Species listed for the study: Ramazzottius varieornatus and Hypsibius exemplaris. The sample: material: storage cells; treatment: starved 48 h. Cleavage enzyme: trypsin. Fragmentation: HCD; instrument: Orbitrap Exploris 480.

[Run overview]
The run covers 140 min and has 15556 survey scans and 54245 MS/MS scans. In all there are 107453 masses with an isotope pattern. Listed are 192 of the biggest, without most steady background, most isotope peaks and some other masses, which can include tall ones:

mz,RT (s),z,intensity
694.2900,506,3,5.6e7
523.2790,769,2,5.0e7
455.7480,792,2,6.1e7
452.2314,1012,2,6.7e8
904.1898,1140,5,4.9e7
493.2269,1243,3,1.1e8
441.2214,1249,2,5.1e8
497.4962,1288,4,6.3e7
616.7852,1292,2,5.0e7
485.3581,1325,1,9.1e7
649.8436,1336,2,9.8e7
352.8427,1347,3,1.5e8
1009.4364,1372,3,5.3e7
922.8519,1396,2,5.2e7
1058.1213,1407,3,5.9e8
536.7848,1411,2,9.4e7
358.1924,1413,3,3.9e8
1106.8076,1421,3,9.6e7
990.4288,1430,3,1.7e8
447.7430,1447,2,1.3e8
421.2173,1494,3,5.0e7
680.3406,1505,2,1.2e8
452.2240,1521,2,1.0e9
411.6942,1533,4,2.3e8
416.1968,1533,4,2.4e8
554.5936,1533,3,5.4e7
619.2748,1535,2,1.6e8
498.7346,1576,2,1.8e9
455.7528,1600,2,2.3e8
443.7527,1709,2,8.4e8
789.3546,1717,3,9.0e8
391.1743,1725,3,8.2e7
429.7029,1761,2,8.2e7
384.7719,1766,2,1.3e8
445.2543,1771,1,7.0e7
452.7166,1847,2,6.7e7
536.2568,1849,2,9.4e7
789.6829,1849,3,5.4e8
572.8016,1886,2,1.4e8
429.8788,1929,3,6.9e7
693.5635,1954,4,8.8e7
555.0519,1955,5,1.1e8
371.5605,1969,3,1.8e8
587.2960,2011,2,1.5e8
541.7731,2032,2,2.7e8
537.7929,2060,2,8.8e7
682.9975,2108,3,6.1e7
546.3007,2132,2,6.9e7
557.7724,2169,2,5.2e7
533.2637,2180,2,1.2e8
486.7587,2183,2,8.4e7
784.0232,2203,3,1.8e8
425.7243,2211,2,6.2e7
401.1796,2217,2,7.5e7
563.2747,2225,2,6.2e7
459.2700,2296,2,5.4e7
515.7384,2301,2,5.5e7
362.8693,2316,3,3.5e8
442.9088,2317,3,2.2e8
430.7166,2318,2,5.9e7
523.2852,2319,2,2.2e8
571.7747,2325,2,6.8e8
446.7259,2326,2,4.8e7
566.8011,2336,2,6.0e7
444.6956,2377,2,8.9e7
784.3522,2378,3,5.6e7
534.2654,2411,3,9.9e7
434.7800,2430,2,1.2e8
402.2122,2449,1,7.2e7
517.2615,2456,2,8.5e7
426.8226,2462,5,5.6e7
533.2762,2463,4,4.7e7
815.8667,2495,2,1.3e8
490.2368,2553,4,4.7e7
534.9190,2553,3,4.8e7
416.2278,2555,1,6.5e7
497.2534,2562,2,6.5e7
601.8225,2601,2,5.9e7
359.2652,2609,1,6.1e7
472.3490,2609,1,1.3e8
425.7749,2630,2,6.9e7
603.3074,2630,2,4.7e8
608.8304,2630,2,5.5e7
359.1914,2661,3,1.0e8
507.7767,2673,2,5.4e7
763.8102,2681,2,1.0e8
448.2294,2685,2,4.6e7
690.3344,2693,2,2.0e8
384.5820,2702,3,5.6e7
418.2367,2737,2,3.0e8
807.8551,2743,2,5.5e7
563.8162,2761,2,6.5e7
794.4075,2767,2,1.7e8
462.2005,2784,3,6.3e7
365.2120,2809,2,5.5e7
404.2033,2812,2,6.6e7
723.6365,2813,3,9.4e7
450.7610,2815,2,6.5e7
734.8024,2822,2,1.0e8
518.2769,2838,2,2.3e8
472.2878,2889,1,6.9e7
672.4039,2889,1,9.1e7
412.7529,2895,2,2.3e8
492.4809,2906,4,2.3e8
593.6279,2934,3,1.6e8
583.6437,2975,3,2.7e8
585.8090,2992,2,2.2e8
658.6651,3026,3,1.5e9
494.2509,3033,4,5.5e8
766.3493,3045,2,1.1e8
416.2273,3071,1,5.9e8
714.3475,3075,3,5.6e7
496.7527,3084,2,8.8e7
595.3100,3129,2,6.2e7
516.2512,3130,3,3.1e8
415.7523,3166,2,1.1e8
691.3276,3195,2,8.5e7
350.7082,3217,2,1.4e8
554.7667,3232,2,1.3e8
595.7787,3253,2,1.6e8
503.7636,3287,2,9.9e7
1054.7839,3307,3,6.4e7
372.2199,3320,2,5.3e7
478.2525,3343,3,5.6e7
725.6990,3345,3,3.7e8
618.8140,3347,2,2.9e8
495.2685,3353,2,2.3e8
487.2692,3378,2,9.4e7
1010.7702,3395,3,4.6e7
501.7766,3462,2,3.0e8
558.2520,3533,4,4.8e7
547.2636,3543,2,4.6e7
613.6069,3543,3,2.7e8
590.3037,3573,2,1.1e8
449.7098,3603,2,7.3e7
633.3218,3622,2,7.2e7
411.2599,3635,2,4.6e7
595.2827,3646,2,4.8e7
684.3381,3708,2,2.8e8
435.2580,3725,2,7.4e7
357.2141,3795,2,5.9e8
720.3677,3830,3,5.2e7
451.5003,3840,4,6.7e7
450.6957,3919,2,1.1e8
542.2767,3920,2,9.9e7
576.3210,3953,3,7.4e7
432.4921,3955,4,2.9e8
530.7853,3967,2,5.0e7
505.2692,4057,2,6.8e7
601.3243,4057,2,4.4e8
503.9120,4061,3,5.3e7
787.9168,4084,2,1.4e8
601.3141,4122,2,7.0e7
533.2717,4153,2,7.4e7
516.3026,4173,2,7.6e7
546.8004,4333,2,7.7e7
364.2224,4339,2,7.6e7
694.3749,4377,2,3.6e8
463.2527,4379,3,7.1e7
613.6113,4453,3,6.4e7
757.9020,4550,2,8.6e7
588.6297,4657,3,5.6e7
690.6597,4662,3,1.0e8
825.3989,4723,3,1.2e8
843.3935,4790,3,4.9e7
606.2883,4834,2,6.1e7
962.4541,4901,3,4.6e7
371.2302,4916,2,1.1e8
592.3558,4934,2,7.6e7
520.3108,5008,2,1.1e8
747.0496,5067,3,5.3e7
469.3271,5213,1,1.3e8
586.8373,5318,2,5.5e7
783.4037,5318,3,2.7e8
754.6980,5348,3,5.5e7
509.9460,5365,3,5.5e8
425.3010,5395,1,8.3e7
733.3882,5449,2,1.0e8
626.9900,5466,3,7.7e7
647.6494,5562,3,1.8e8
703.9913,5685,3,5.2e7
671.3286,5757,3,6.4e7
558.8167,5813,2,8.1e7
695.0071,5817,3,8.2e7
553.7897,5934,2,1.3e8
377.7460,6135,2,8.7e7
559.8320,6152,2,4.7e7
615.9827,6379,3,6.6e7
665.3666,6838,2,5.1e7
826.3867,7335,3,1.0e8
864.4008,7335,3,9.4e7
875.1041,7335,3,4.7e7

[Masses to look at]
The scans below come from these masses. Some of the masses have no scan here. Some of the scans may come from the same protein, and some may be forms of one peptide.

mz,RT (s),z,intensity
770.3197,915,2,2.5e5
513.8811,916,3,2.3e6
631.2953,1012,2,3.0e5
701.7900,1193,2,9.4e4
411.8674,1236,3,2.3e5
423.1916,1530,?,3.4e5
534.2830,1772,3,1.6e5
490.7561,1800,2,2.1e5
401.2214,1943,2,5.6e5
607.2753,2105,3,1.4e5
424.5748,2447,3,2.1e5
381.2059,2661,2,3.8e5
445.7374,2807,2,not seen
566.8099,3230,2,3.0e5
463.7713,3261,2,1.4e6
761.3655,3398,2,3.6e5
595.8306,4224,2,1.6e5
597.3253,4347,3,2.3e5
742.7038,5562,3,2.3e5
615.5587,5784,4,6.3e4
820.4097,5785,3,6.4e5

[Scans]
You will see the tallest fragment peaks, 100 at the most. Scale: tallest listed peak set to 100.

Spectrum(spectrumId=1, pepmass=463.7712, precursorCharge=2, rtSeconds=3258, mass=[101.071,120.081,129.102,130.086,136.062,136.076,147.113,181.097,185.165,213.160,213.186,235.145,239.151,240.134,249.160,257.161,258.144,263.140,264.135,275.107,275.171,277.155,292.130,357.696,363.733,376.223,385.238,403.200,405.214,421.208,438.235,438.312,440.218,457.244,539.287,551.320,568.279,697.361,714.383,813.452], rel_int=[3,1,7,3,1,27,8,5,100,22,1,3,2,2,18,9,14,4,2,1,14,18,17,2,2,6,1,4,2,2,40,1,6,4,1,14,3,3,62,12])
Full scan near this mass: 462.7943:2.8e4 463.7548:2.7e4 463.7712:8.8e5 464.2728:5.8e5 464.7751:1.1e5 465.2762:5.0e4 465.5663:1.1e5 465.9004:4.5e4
Possible peptides: {"LVYIYQK": "99%"}
From: Large ribosomal subunit protein eL34 (RvY_11608-1, A0A1D1VGR0)
Peak annotations: 101.071 = imm(Q), 129.102 = y1-H2O+, 130.086 = y1-NH3+, 136.076 = imm(Y), 147.113 = y1+, 185.165 = a2+, 213.160 = b2+, 235.145 = int VY-CO, 249.160 = int YI-CO, 257.161 = y2-H2O+, 258.144 = y2-NH3+, 263.140 = int VY, 264.135 = int YQ-CO, 275.171 = y2+, 277.155 = int YI, 292.130 = int YQ, 357.696 = y5++, 376.223 = b3+, 405.214 = int IYQ, 421.208 = y3-NH3+, 438.235 = y3+, 440.218 = int YIY, 539.287 = int VYIY, 551.320 = y4+, 568.279 = int YIYQ, 697.361 = y5-NH3+, 714.383 = y5+, 813.452 = y6+

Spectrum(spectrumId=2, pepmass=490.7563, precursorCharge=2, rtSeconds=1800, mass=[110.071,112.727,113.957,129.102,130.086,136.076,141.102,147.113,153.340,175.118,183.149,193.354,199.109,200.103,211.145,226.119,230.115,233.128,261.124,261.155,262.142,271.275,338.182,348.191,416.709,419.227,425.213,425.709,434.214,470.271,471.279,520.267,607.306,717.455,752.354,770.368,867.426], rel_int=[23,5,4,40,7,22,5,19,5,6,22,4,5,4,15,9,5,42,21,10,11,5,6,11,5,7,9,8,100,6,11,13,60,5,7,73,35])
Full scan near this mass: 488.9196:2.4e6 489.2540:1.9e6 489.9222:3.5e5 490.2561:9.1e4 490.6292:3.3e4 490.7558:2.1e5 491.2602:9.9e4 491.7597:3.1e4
Possible peptides: {"LPYSTASNK": "99%"}
From: Large ribosomal subunit protein eL34 (RvY_11608-1, A0A1D1VGR0)
Peak annotations: 129.102 = y1-H2O+, 130.086 = y1-NH3+, 136.076 = imm(Y), 147.113 = y1+, 183.149 = a2+, 211.145 = b2+, 233.128 = int PY-CO, 261.124 = int PY, 261.155 = y2+, 348.191 = y3+, 419.227 = y4+, 425.213 = y8-H2O++, 425.709 = y8-NH3++, 434.214 = y8++, 520.267 = y5+, 607.306 = y6+, 752.354 = y7-H2O+, 770.368 = y7+, 867.426 = y8+

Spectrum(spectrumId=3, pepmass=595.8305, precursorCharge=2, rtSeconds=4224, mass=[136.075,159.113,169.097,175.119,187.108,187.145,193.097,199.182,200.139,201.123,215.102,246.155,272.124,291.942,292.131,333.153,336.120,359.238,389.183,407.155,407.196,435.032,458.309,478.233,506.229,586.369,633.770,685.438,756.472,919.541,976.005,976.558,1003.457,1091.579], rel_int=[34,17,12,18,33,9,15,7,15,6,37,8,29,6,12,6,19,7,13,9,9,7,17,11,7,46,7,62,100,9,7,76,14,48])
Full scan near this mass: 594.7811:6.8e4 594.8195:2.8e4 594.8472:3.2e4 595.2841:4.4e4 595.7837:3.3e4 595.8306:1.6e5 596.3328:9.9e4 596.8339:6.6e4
Possible peptides: {"VDGYAVQVLAR": "99%"}
From: Acid phosphatase (RvY_18796-1, A0A1D1W747)
Peak annotations: 136.075 = imm(Y), 175.119 = y1+, 187.108 = a2+, 215.102 = b2+, 246.155 = y2+, 272.124 = b3+, 292.131 = int GYA, 336.120 = int DGY, 359.238 = y3+, 407.155 = int DGYA, 458.309 = y4+, 478.233 = a5+, 506.229 = b5+, 586.369 = y5+, 685.438 = y6+, 756.472 = y7+, 919.541 = y8+, 976.558 = y9+, 1091.579 = y10+

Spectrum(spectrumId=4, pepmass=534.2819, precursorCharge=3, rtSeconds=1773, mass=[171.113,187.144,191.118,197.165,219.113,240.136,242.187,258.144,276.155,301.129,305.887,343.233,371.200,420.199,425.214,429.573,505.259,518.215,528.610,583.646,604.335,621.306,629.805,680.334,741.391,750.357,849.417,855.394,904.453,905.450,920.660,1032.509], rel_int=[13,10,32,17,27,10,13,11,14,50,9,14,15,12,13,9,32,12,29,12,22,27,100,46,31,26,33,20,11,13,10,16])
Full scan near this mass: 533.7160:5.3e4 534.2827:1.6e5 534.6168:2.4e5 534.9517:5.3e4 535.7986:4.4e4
Possible peptides: {"KLTPEQYHVTQEK": "99%"}
From: Peptide-methionine (R)-S-oxide reductase (RvY_09782, A0A1D1VAK5)
Peak annotations: 242.187 = b2+, 258.144 = y2-H2O+, 276.155 = y2+, 301.129 = int YH, 343.233 = b3+, 371.200 = y6++, 505.259 = y4+, 528.610 = precursor-NH3+++, 604.335 = y5+, 629.805 = y10++, 680.334 = y11++, 741.391 = y6+, 904.453 = y7+, 905.450 = y7+ M+1, 1032.509 = y8+

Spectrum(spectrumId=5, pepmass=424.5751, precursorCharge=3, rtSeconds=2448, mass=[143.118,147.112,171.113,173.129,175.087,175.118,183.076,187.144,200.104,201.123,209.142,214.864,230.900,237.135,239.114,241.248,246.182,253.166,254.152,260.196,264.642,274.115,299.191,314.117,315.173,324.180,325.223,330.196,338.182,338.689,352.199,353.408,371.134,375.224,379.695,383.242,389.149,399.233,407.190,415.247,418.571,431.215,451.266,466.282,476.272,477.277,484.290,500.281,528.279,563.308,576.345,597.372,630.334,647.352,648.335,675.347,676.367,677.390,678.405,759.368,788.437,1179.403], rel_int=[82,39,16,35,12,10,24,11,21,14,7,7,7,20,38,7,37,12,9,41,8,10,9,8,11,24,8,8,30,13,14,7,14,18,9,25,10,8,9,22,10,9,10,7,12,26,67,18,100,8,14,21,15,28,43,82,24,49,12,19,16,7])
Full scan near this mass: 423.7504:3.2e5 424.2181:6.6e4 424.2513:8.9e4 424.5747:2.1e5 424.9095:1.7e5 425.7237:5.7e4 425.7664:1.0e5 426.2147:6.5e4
Possible peptides: {"IREEFLTHVK": "99%"}
From: GTP cyclohydrolase 1 (RvY_06092-1, A0A1D1V2V3)
Peak annotations: 147.112 = y1+, 246.182 = y2+, 253.166 = b2-NH3+, 264.642 = b4++, 299.191 = y5++, 338.182 = b5++, 352.199 = int LTH, 383.242 = y3+, 399.233 = b3+, 418.571 = precursor-H2O+++, 451.266 = int LTHV, 466.282 = y4-H2O+, 484.290 = y4+, 500.281 = a4+, 528.279 = b4+, 563.308 = b9++, 597.372 = y5+, 647.352 = a5+, 675.347 = b5+, 788.437 = b6+

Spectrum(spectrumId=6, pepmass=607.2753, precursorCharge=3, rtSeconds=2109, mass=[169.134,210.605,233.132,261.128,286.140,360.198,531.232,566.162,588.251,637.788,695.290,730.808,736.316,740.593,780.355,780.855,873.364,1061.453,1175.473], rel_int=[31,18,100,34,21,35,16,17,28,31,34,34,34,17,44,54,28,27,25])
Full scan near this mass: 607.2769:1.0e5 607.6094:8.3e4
Possible peptides: {"M(ox)IVADVNSTHEDSTER": "99%"}
From: RRM domain-containing protein (RvY_12585-1, A0A1D1VK24)
Peak annotations: 233.132 = a2+, 261.128 = b2+, 286.140 = int VAD, 360.198 = b3+, 531.232 = y9++, 588.251 = y10++, 637.788 = y11++, 695.290 = y12++, 730.808 = y13++, 736.316 = y6+, 780.355 = y14++, 780.855 = y14++ M+1, 873.364 = y7+, 1061.453 = y9+

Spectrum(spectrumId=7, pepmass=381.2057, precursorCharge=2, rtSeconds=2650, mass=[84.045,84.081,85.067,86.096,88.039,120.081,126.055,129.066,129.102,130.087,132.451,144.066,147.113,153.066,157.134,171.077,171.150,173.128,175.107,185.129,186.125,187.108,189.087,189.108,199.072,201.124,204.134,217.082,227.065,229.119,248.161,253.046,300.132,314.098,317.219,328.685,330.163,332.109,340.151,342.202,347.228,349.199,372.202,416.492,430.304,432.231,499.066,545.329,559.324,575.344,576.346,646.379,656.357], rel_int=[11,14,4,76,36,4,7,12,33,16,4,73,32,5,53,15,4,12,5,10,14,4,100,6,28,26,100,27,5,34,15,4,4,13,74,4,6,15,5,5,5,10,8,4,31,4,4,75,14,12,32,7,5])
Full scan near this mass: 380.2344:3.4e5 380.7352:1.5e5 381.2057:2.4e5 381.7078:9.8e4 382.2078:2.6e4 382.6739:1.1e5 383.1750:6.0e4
Possible peptides: {"DTDILGK": "95%"}
From: 10 kDa heat shock protein, mitochondrial (RvY_09960-1, A0A1D1VGI4)
Peak annotations: 84.081 = imm(K-NH3), 86.096 = imm(L/I), 88.039 = a1+, 129.102 = y1-H2O+, 130.087 = y1-NH3+, 147.113 = y1+, 186.125 = y2-H2O+, 187.108 = y2-NH3+, 189.087 = a2+, 199.072 = b2-H2O+, 201.124 = int DI-CO, 204.134 = y2+, 217.082 = b2+, 229.119 = int DI, 314.098 = b3-H2O+, 317.219 = y3+, 330.163 = int TDI, 332.109 = b3+, 342.202 = int DIL, 372.202 = precursor-H2O++, 430.304 = y4+, 545.329 = y5+, 646.379 = y6+

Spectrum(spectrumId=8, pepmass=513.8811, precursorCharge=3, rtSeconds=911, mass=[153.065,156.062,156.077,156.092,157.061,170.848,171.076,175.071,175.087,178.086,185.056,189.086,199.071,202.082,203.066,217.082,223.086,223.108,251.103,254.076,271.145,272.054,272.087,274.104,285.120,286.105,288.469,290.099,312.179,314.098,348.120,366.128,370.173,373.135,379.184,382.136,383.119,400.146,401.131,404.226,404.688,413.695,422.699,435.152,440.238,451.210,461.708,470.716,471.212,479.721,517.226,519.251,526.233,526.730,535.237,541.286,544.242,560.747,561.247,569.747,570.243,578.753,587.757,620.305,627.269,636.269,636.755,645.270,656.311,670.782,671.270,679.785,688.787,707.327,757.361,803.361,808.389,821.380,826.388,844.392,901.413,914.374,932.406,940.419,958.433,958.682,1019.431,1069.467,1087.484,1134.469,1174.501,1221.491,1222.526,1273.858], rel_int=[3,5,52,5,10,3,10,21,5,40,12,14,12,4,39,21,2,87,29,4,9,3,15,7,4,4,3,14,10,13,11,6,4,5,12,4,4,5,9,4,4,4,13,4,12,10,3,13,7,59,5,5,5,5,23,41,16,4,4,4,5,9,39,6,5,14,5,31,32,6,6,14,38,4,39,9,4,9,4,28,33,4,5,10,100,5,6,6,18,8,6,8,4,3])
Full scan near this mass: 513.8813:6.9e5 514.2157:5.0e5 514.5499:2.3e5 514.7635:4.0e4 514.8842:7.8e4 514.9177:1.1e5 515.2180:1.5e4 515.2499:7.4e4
Possible peptides: {"YSDSEGGSTDTQRH": "99%"}
From: 10 kDa heat shock protein, mitochondrial (RvY_09960-1, A0A1D1VGI4)
Peak annotations: 156.077 = y1+, 171.076 = int ST-H2O, 175.071 = int SD-CO, 185.056 = int SD-H2O, 189.086 = int ST, 199.071 = int SE-H2O, 202.082 = int GGS, 203.066 = int SD, 217.082 = int SE, 223.108 = a2+, 251.103 = b2+, 271.145 = y4++, 272.087 = int SDS-H2O, 274.104 = int SEG, 290.099 = int SDS, 312.179 = y2+, 348.120 = b3-H2O+, 366.128 = b3+, 379.184 = y6++, 413.695 = y7-H2O++, 422.699 = y7++, 435.152 = b4-H2O+, 440.238 = y3+, 451.210 = y8++, 470.716 = y9-H2O++, 471.212 = y9-NH3++, 479.721 = y9++, 535.237 = y10-H2O++, 541.286 = y4+, 544.242 = y10++, 578.753 = y11-H2O++, 587.757 = y11++, 636.269 = y12-H2O++, 636.755 = y12-NH3++, 645.270 = y12++, 656.311 = y5+, 679.785 = y13-H2O++, 688.787 = y13++, 757.361 = y6+, 826.388 = y7-H2O+, 844.392 = y7+, 901.413 = y8+, 940.419 = y9-H2O+, 958.433 = y9+, 1069.467 = y10-H2O+, 1087.484 = y10+, 1174.501 = y11+

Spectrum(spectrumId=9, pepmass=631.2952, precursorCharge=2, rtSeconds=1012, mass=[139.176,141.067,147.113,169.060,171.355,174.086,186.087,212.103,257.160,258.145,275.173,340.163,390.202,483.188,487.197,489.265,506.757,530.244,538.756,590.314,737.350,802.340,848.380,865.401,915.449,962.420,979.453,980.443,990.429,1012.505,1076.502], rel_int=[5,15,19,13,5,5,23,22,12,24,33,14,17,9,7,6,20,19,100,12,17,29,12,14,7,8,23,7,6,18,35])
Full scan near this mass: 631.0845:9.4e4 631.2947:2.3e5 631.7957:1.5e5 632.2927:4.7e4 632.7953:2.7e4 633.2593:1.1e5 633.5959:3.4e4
Possible peptides: {"ANPNQM(ox)TVDQK": "99%"}
From: Uncharacterized protein (RvY_16823-1, A0A1D1W650)
Peak annotations: 147.113 = y1+, 169.060 = b2-NH3+, 186.087 = b2+, 212.103 = int NP, 257.160 = y2-H2O+, 258.145 = y2-NH3+, 275.173 = y2+, 340.163 = int PNQ, 390.202 = y3+, 487.197 = int PNQM(ox), 489.265 = y4+, 506.757 = y9-CH4SO++, 530.244 = y9-NH3++, 538.756 = y9++, 590.314 = y5+, 737.350 = y6+, 848.380 = y7-NH3+, 865.401 = y7+, 915.449 = y8-CH4SO+, 962.420 = y8-NH3+, 979.453 = y8+, 1012.505 = y9-CH4SO+, 1076.502 = y9+

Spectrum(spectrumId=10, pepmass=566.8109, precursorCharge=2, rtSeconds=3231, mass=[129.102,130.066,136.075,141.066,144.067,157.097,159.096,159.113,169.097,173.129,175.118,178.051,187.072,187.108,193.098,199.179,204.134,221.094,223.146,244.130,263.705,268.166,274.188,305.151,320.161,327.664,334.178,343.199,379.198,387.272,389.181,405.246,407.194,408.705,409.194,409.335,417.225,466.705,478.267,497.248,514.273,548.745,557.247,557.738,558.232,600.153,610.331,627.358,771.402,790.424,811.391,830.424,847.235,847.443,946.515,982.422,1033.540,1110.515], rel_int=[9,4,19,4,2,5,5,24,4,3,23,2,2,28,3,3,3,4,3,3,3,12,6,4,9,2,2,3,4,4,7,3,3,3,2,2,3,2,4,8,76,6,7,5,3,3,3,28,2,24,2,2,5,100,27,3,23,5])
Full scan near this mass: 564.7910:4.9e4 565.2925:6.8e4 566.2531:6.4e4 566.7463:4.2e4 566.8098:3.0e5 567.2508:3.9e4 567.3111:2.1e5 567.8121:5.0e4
Possible peptides: {"VSVGYLPNQR": "99%"}
From: GTP cyclohydrolase 1 (RvY_06092-1, A0A1D1V2V3)
Peak annotations: 129.102 = int VG-CO, 136.075 = imm(Y), 157.097 = int VG, 159.113 = a2+, 169.097 = b2-H2O+, 175.118 = y1+, 187.108 = b2+, 193.098 = int GY-CO, 221.094 = int GY, 244.130 = int SVG, 268.166 = b3-H2O+, 320.161 = int VGY, 334.178 = int GYL, 343.199 = b4+, 407.194 = int SVGY, 417.225 = y3+, 497.248 = y4-NH3+, 514.273 = y4+, 610.331 = y5-NH3+, 627.358 = y5+, 790.424 = y6+, 830.424 = b8+, 847.443 = y7+, 946.515 = y8+, 1033.540 = y9+

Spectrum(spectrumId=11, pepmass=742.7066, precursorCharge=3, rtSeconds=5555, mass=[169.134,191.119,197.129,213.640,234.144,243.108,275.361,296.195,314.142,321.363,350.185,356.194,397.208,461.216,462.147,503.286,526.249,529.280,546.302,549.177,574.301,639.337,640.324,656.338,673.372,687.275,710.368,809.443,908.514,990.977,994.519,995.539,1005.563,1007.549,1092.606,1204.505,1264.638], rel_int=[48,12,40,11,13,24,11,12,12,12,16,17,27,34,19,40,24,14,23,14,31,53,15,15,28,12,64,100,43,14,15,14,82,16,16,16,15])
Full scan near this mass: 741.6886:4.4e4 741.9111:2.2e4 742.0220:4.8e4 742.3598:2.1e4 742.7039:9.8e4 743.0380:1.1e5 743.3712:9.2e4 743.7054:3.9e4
Possible peptides: {"FANQIVSSDGDSPVVALEYSK": "90%"}
From: Late endosomal/lysosomal adaptor and MAPK and MTOR activator 5 (RvY_05364, A0A1D1UUT5)
Peak annotations: 169.134 = int PV-CO, 191.119 = a2+, 197.129 = int PV, 234.144 = y2+, 243.108 = int NQ, 296.195 = int PVV, 356.194 = int NQI, 397.208 = y3+, 461.216 = b4+, 503.286 = y9++, 526.249 = y4+, 546.302 = a5+, 574.301 = b5+, 639.337 = y5+, 656.338 = b6-NH3+, 673.372 = b6+, 710.368 = y6+, 809.443 = y7+, 908.514 = y8+, 1005.563 = y9+, 1092.606 = y10+, 1204.505 = b12-NH3+, 1264.638 = y12+

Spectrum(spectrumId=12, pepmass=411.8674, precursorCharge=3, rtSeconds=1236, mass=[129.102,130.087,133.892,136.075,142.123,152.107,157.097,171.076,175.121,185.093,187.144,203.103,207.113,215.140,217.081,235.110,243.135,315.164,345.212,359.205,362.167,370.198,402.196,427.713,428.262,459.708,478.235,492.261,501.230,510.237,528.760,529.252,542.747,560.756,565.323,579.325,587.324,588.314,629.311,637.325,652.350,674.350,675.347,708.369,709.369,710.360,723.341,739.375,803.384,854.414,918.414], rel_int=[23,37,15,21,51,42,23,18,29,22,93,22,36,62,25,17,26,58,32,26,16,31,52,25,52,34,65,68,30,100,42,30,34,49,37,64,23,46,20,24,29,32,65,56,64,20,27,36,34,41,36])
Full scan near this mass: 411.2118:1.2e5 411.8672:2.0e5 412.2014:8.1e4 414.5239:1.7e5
Possible peptides: {"LTTDSSHGM(ox)IR": "99%"}
From: Peptide-methionine (R)-S-oxide reductase (RvY_09782, A0A1D1VAK5)
Peak annotations: 175.121 = y1+, 187.144 = a2+, 215.140 = b2+, 315.164 = y5++, 370.198 = y7-CH4SO++, 402.196 = y7++, 427.713 = y8-CH4SO++, 428.262 = y4-CH4SO+, 459.708 = y8++, 478.235 = y9-CH4SO++, 492.261 = y4+, 501.230 = y9-H2O++, 510.237 = y9++, 528.760 = y10-CH4SO++, 560.756 = y10++, 565.323 = y5-CH4SO+, 629.311 = y5+, 652.350 = y6-CH4SO+, 803.384 = y7+, 854.414 = y8-CH4SO+, 918.414 = y8+

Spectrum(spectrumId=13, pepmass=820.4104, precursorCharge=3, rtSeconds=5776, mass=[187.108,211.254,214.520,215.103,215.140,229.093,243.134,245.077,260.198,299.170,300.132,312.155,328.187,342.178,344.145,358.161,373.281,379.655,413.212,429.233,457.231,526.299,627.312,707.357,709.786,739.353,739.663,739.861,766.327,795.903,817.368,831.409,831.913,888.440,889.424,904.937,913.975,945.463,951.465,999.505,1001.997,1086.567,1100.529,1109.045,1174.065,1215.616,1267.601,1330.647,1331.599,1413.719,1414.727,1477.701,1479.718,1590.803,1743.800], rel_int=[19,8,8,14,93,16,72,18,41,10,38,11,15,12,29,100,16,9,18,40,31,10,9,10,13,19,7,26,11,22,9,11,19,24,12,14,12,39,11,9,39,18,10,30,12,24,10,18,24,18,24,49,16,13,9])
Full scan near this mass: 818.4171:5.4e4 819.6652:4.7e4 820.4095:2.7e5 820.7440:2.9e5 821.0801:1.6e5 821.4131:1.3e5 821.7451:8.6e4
Possible peptides: {"IEDVLNNAIFDESHDQM(ox)VIIK": "99%"}
From: GTP cyclohydrolase 1 (RvY_06092-1, A0A1D1V2V3)
Peak annotations: 187.108 = int DV-CO, 215.103 = int DV, 215.140 = a2+, 229.093 = int NN, 243.134 = b2+, 245.077 = int ED, 260.198 = y2+, 299.170 = int NAI, 300.132 = int NNA, 328.187 = int DVL, 342.178 = int LNN, 344.145 = int EDV, 358.161 = b3+, 373.281 = y3+, 429.233 = a4+, 457.231 = b4+, 707.357 = y12-CH4SO++, 739.353 = y12++, 739.861 = y12++ M+1, 795.903 = y13++, 831.409 = y14++, 831.913 = y14++ M+1, 888.440 = y15++, 945.463 = y16++, 1001.997 = y17++, 1086.567 = y9+, 1100.529 = b19++, 1109.045 = y19++, 1215.616 = y10+, 1330.647 = y11+, 1477.701 = y12+, 1590.803 = y13+

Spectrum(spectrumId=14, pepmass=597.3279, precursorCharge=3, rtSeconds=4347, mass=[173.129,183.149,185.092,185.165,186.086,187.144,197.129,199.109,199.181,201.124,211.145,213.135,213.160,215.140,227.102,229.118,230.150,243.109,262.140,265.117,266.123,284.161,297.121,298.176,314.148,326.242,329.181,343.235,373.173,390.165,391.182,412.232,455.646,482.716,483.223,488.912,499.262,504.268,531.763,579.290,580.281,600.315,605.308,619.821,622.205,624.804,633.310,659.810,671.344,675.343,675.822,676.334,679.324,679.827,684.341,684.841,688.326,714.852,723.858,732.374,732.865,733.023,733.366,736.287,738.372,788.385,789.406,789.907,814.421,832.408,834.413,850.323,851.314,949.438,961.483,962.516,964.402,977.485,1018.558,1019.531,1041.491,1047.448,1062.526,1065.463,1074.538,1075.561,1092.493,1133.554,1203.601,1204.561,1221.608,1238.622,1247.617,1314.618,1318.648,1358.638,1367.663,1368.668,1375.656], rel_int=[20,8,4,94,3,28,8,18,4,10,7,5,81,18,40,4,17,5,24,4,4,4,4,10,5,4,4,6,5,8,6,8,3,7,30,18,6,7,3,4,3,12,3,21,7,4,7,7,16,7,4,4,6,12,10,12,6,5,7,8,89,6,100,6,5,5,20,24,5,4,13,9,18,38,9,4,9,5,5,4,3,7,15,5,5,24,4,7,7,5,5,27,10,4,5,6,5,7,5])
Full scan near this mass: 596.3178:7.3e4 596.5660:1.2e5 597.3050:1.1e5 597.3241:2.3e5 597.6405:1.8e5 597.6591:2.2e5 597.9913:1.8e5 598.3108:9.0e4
Possible peptides: {"VLLPEYGGTKVELEDK": "90%"}
From: 10 kDa heat shock protein, mitochondrial (RvY_09960-1, A0A1D1VGI4)
Peak annotations: 185.165 = a2+, 213.160 = b2+, 262.140 = y2+, 326.242 = b3+, 373.173 = y3-H2O+, 390.165 = int PEY, 391.182 = y3+, 488.912 = y13+++, 504.268 = y4+, 619.821 = y11++, 633.310 = y5+, 675.343 = y12-H2O++, 675.822 = y12-NH3++, 684.341 = y12++, 684.841 = y12++ M+1, 723.858 = y13-H2O++, 732.374 = y6+, 732.865 = y13++, 733.366 = y13++ M+1, 789.406 = y14++, 789.907 = y14++ M+1, 1018.558 = y9+, 1075.561 = y10+, 1221.608 = y11-NH3+, 1238.622 = y11+, 1367.663 = y12+, 1368.668 = y12+ M+1

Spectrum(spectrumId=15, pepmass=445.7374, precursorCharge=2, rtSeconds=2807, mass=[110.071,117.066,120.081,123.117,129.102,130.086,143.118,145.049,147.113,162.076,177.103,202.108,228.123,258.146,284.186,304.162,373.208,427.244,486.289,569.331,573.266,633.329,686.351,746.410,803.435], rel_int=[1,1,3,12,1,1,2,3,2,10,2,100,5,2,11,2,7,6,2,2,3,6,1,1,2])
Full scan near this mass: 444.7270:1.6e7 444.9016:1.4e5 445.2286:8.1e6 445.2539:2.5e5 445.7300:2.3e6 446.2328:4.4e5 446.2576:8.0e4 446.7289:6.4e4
Possible peptides: {"SGIM(ox)LPEK": "90%"}
From: 10 kDa heat shock protein, mitochondrial (RvY_09960-1, A0A1D1VGI4)
Peak annotations: 117.066 = a2+, 129.102 = y1-H2O+, 130.086 = y1-NH3+, 147.113 = y1+, 258.146 = b3+, 373.208 = y3+, 486.289 = y4+, 569.331 = y5-CH4SO+, 633.329 = y5+, 746.410 = y6+, 803.435 = y7+

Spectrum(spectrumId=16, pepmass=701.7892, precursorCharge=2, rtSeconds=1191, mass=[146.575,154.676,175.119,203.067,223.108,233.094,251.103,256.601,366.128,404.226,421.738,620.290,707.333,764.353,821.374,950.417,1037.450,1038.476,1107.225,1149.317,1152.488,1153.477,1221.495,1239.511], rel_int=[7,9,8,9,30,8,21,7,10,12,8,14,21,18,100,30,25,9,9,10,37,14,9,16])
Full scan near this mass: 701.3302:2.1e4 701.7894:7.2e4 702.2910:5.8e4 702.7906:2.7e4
Against scan 8, the neutral mass is about 137.06 Da lighter. Recurring here: that scan's b2+ and b3+. Moved by the same mass: scan 8's y2+ to 175.119 (y1+ here), y4+ to 404.226 (y3+ here), y7+ to 707.333 (y6+ here), y8+ to 764.353 (y7+ here), y9+ to 821.374 (y8+ here).
Possible peptides: {"YSDSEGGSTDTQR": "99%"}
From: 10 kDa heat shock protein, mitochondrial (RvY_09960-1, A0A1D1VGI4)
Peak annotations: 175.119 = y1+, 203.067 = int SD, 223.108 = a2+, 233.094 = b2-H2O+, 251.103 = b2+, 366.128 = b3+, 404.226 = y3+, 707.333 = y6+, 764.353 = y7+, 821.374 = y8+, 950.417 = y9+, 1037.450 = y10+, 1152.488 = y11+, 1221.495 = y12-H2O+, 1239.511 = y12+

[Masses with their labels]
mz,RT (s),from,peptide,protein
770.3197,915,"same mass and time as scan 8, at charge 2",YSDSEGGSTDTQRH,"10 kDa heat shock protein, mitochondrial (A0A1D1VGI4)"
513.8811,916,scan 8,YSDSEGGSTDTQRH,"10 kDa heat shock protein, mitochondrial (A0A1D1VGI4)"
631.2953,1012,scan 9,ANPNQM(ox)TVDQK,Uncharacterized protein (A0A1D1W650)
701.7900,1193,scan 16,YSDSEGGSTDTQR,"10 kDa heat shock protein, mitochondrial (A0A1D1VGI4)"
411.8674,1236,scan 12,LTTDSSHGM(ox)IR,Peptide-methionine (R)-S-oxide reductase (A0A1D1VAK5)
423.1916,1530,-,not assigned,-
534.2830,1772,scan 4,KLTPEQYHVTQEK,Peptide-methionine (R)-S-oxide reductase (A0A1D1VAK5)
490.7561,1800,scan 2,LPYSTASNK,Large ribosomal subunit protein eL34 (A0A1D1VGR0)
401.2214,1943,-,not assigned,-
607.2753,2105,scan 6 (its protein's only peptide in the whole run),M(ox)IVADVNSTHEDSTER,RRM domain-containing protein (A0A1D1VK24) (rests on one peptide)
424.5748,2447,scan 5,IREEFLTHVK,GTP cyclohydrolase 1 (A0A1D1V2V3)
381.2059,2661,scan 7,DTDILGK,"10 kDa heat shock protein, mitochondrial (A0A1D1VGI4)"
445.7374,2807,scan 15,SGIM(ox)LPEK,"10 kDa heat shock protein, mitochondrial (A0A1D1VGI4)"
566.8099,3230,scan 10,VSVGYLPNQR,GTP cyclohydrolase 1 (A0A1D1V2V3)
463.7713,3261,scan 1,LVYIYQK,Large ribosomal subunit protein eL34 (A0A1D1VGR0)
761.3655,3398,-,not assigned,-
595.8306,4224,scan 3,VDGYAVQVLAR,Acid phosphatase (A0A1D1W747)
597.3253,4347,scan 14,VLLPEYGGTKVELEDK,"10 kDa heat shock protein, mitochondrial (A0A1D1VGI4)"
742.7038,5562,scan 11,FANQIVSSDGDSPVVALEYSK,Late endosomal/lysosomal adaptor and MAPK and MTOR activator 5 (A0A1D1UUT5)
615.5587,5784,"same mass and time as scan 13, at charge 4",IEDVLNNAIFDESHDQM(ox)VIIK,GTP cyclohydrolase 1 (A0A1D1V2V3)
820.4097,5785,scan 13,IEDVLNNAIFDESHDQM(ox)VIIK,GTP cyclohydrolase 1 (A0A1D1V2V3)

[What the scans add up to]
- Scans 1 and 2: 2 peptides of Large ribosomal subunit protein eL34 (RvY_11608-1, A0A1D1VGR0). These scans cover residues 11-19 and 30-36 of its 112 residues.
- Scans 4 and 12: 2 peptides of Peptide-methionine (R)-S-oxide reductase (RvY_09782, A0A1D1VAK5). These scans cover residues 47-59 and 114-124 of its 164 residues.
- Scans 5, 10 and 13: 3 peptides of GTP cyclohydrolase 1 (RvY_06092-1, A0A1D1V2V3). These scans cover residues 114-134, 153-162 and 241-250 of its 251 residues.
- Scans 7, 8, 14, 15 and 16: 5 peptides of 10 kDa heat shock protein, mitochondrial (RvY_09960-1, A0A1D1VGI4). These scans cover residues 36-43, 79-94 and 101-121 of its 121 residues.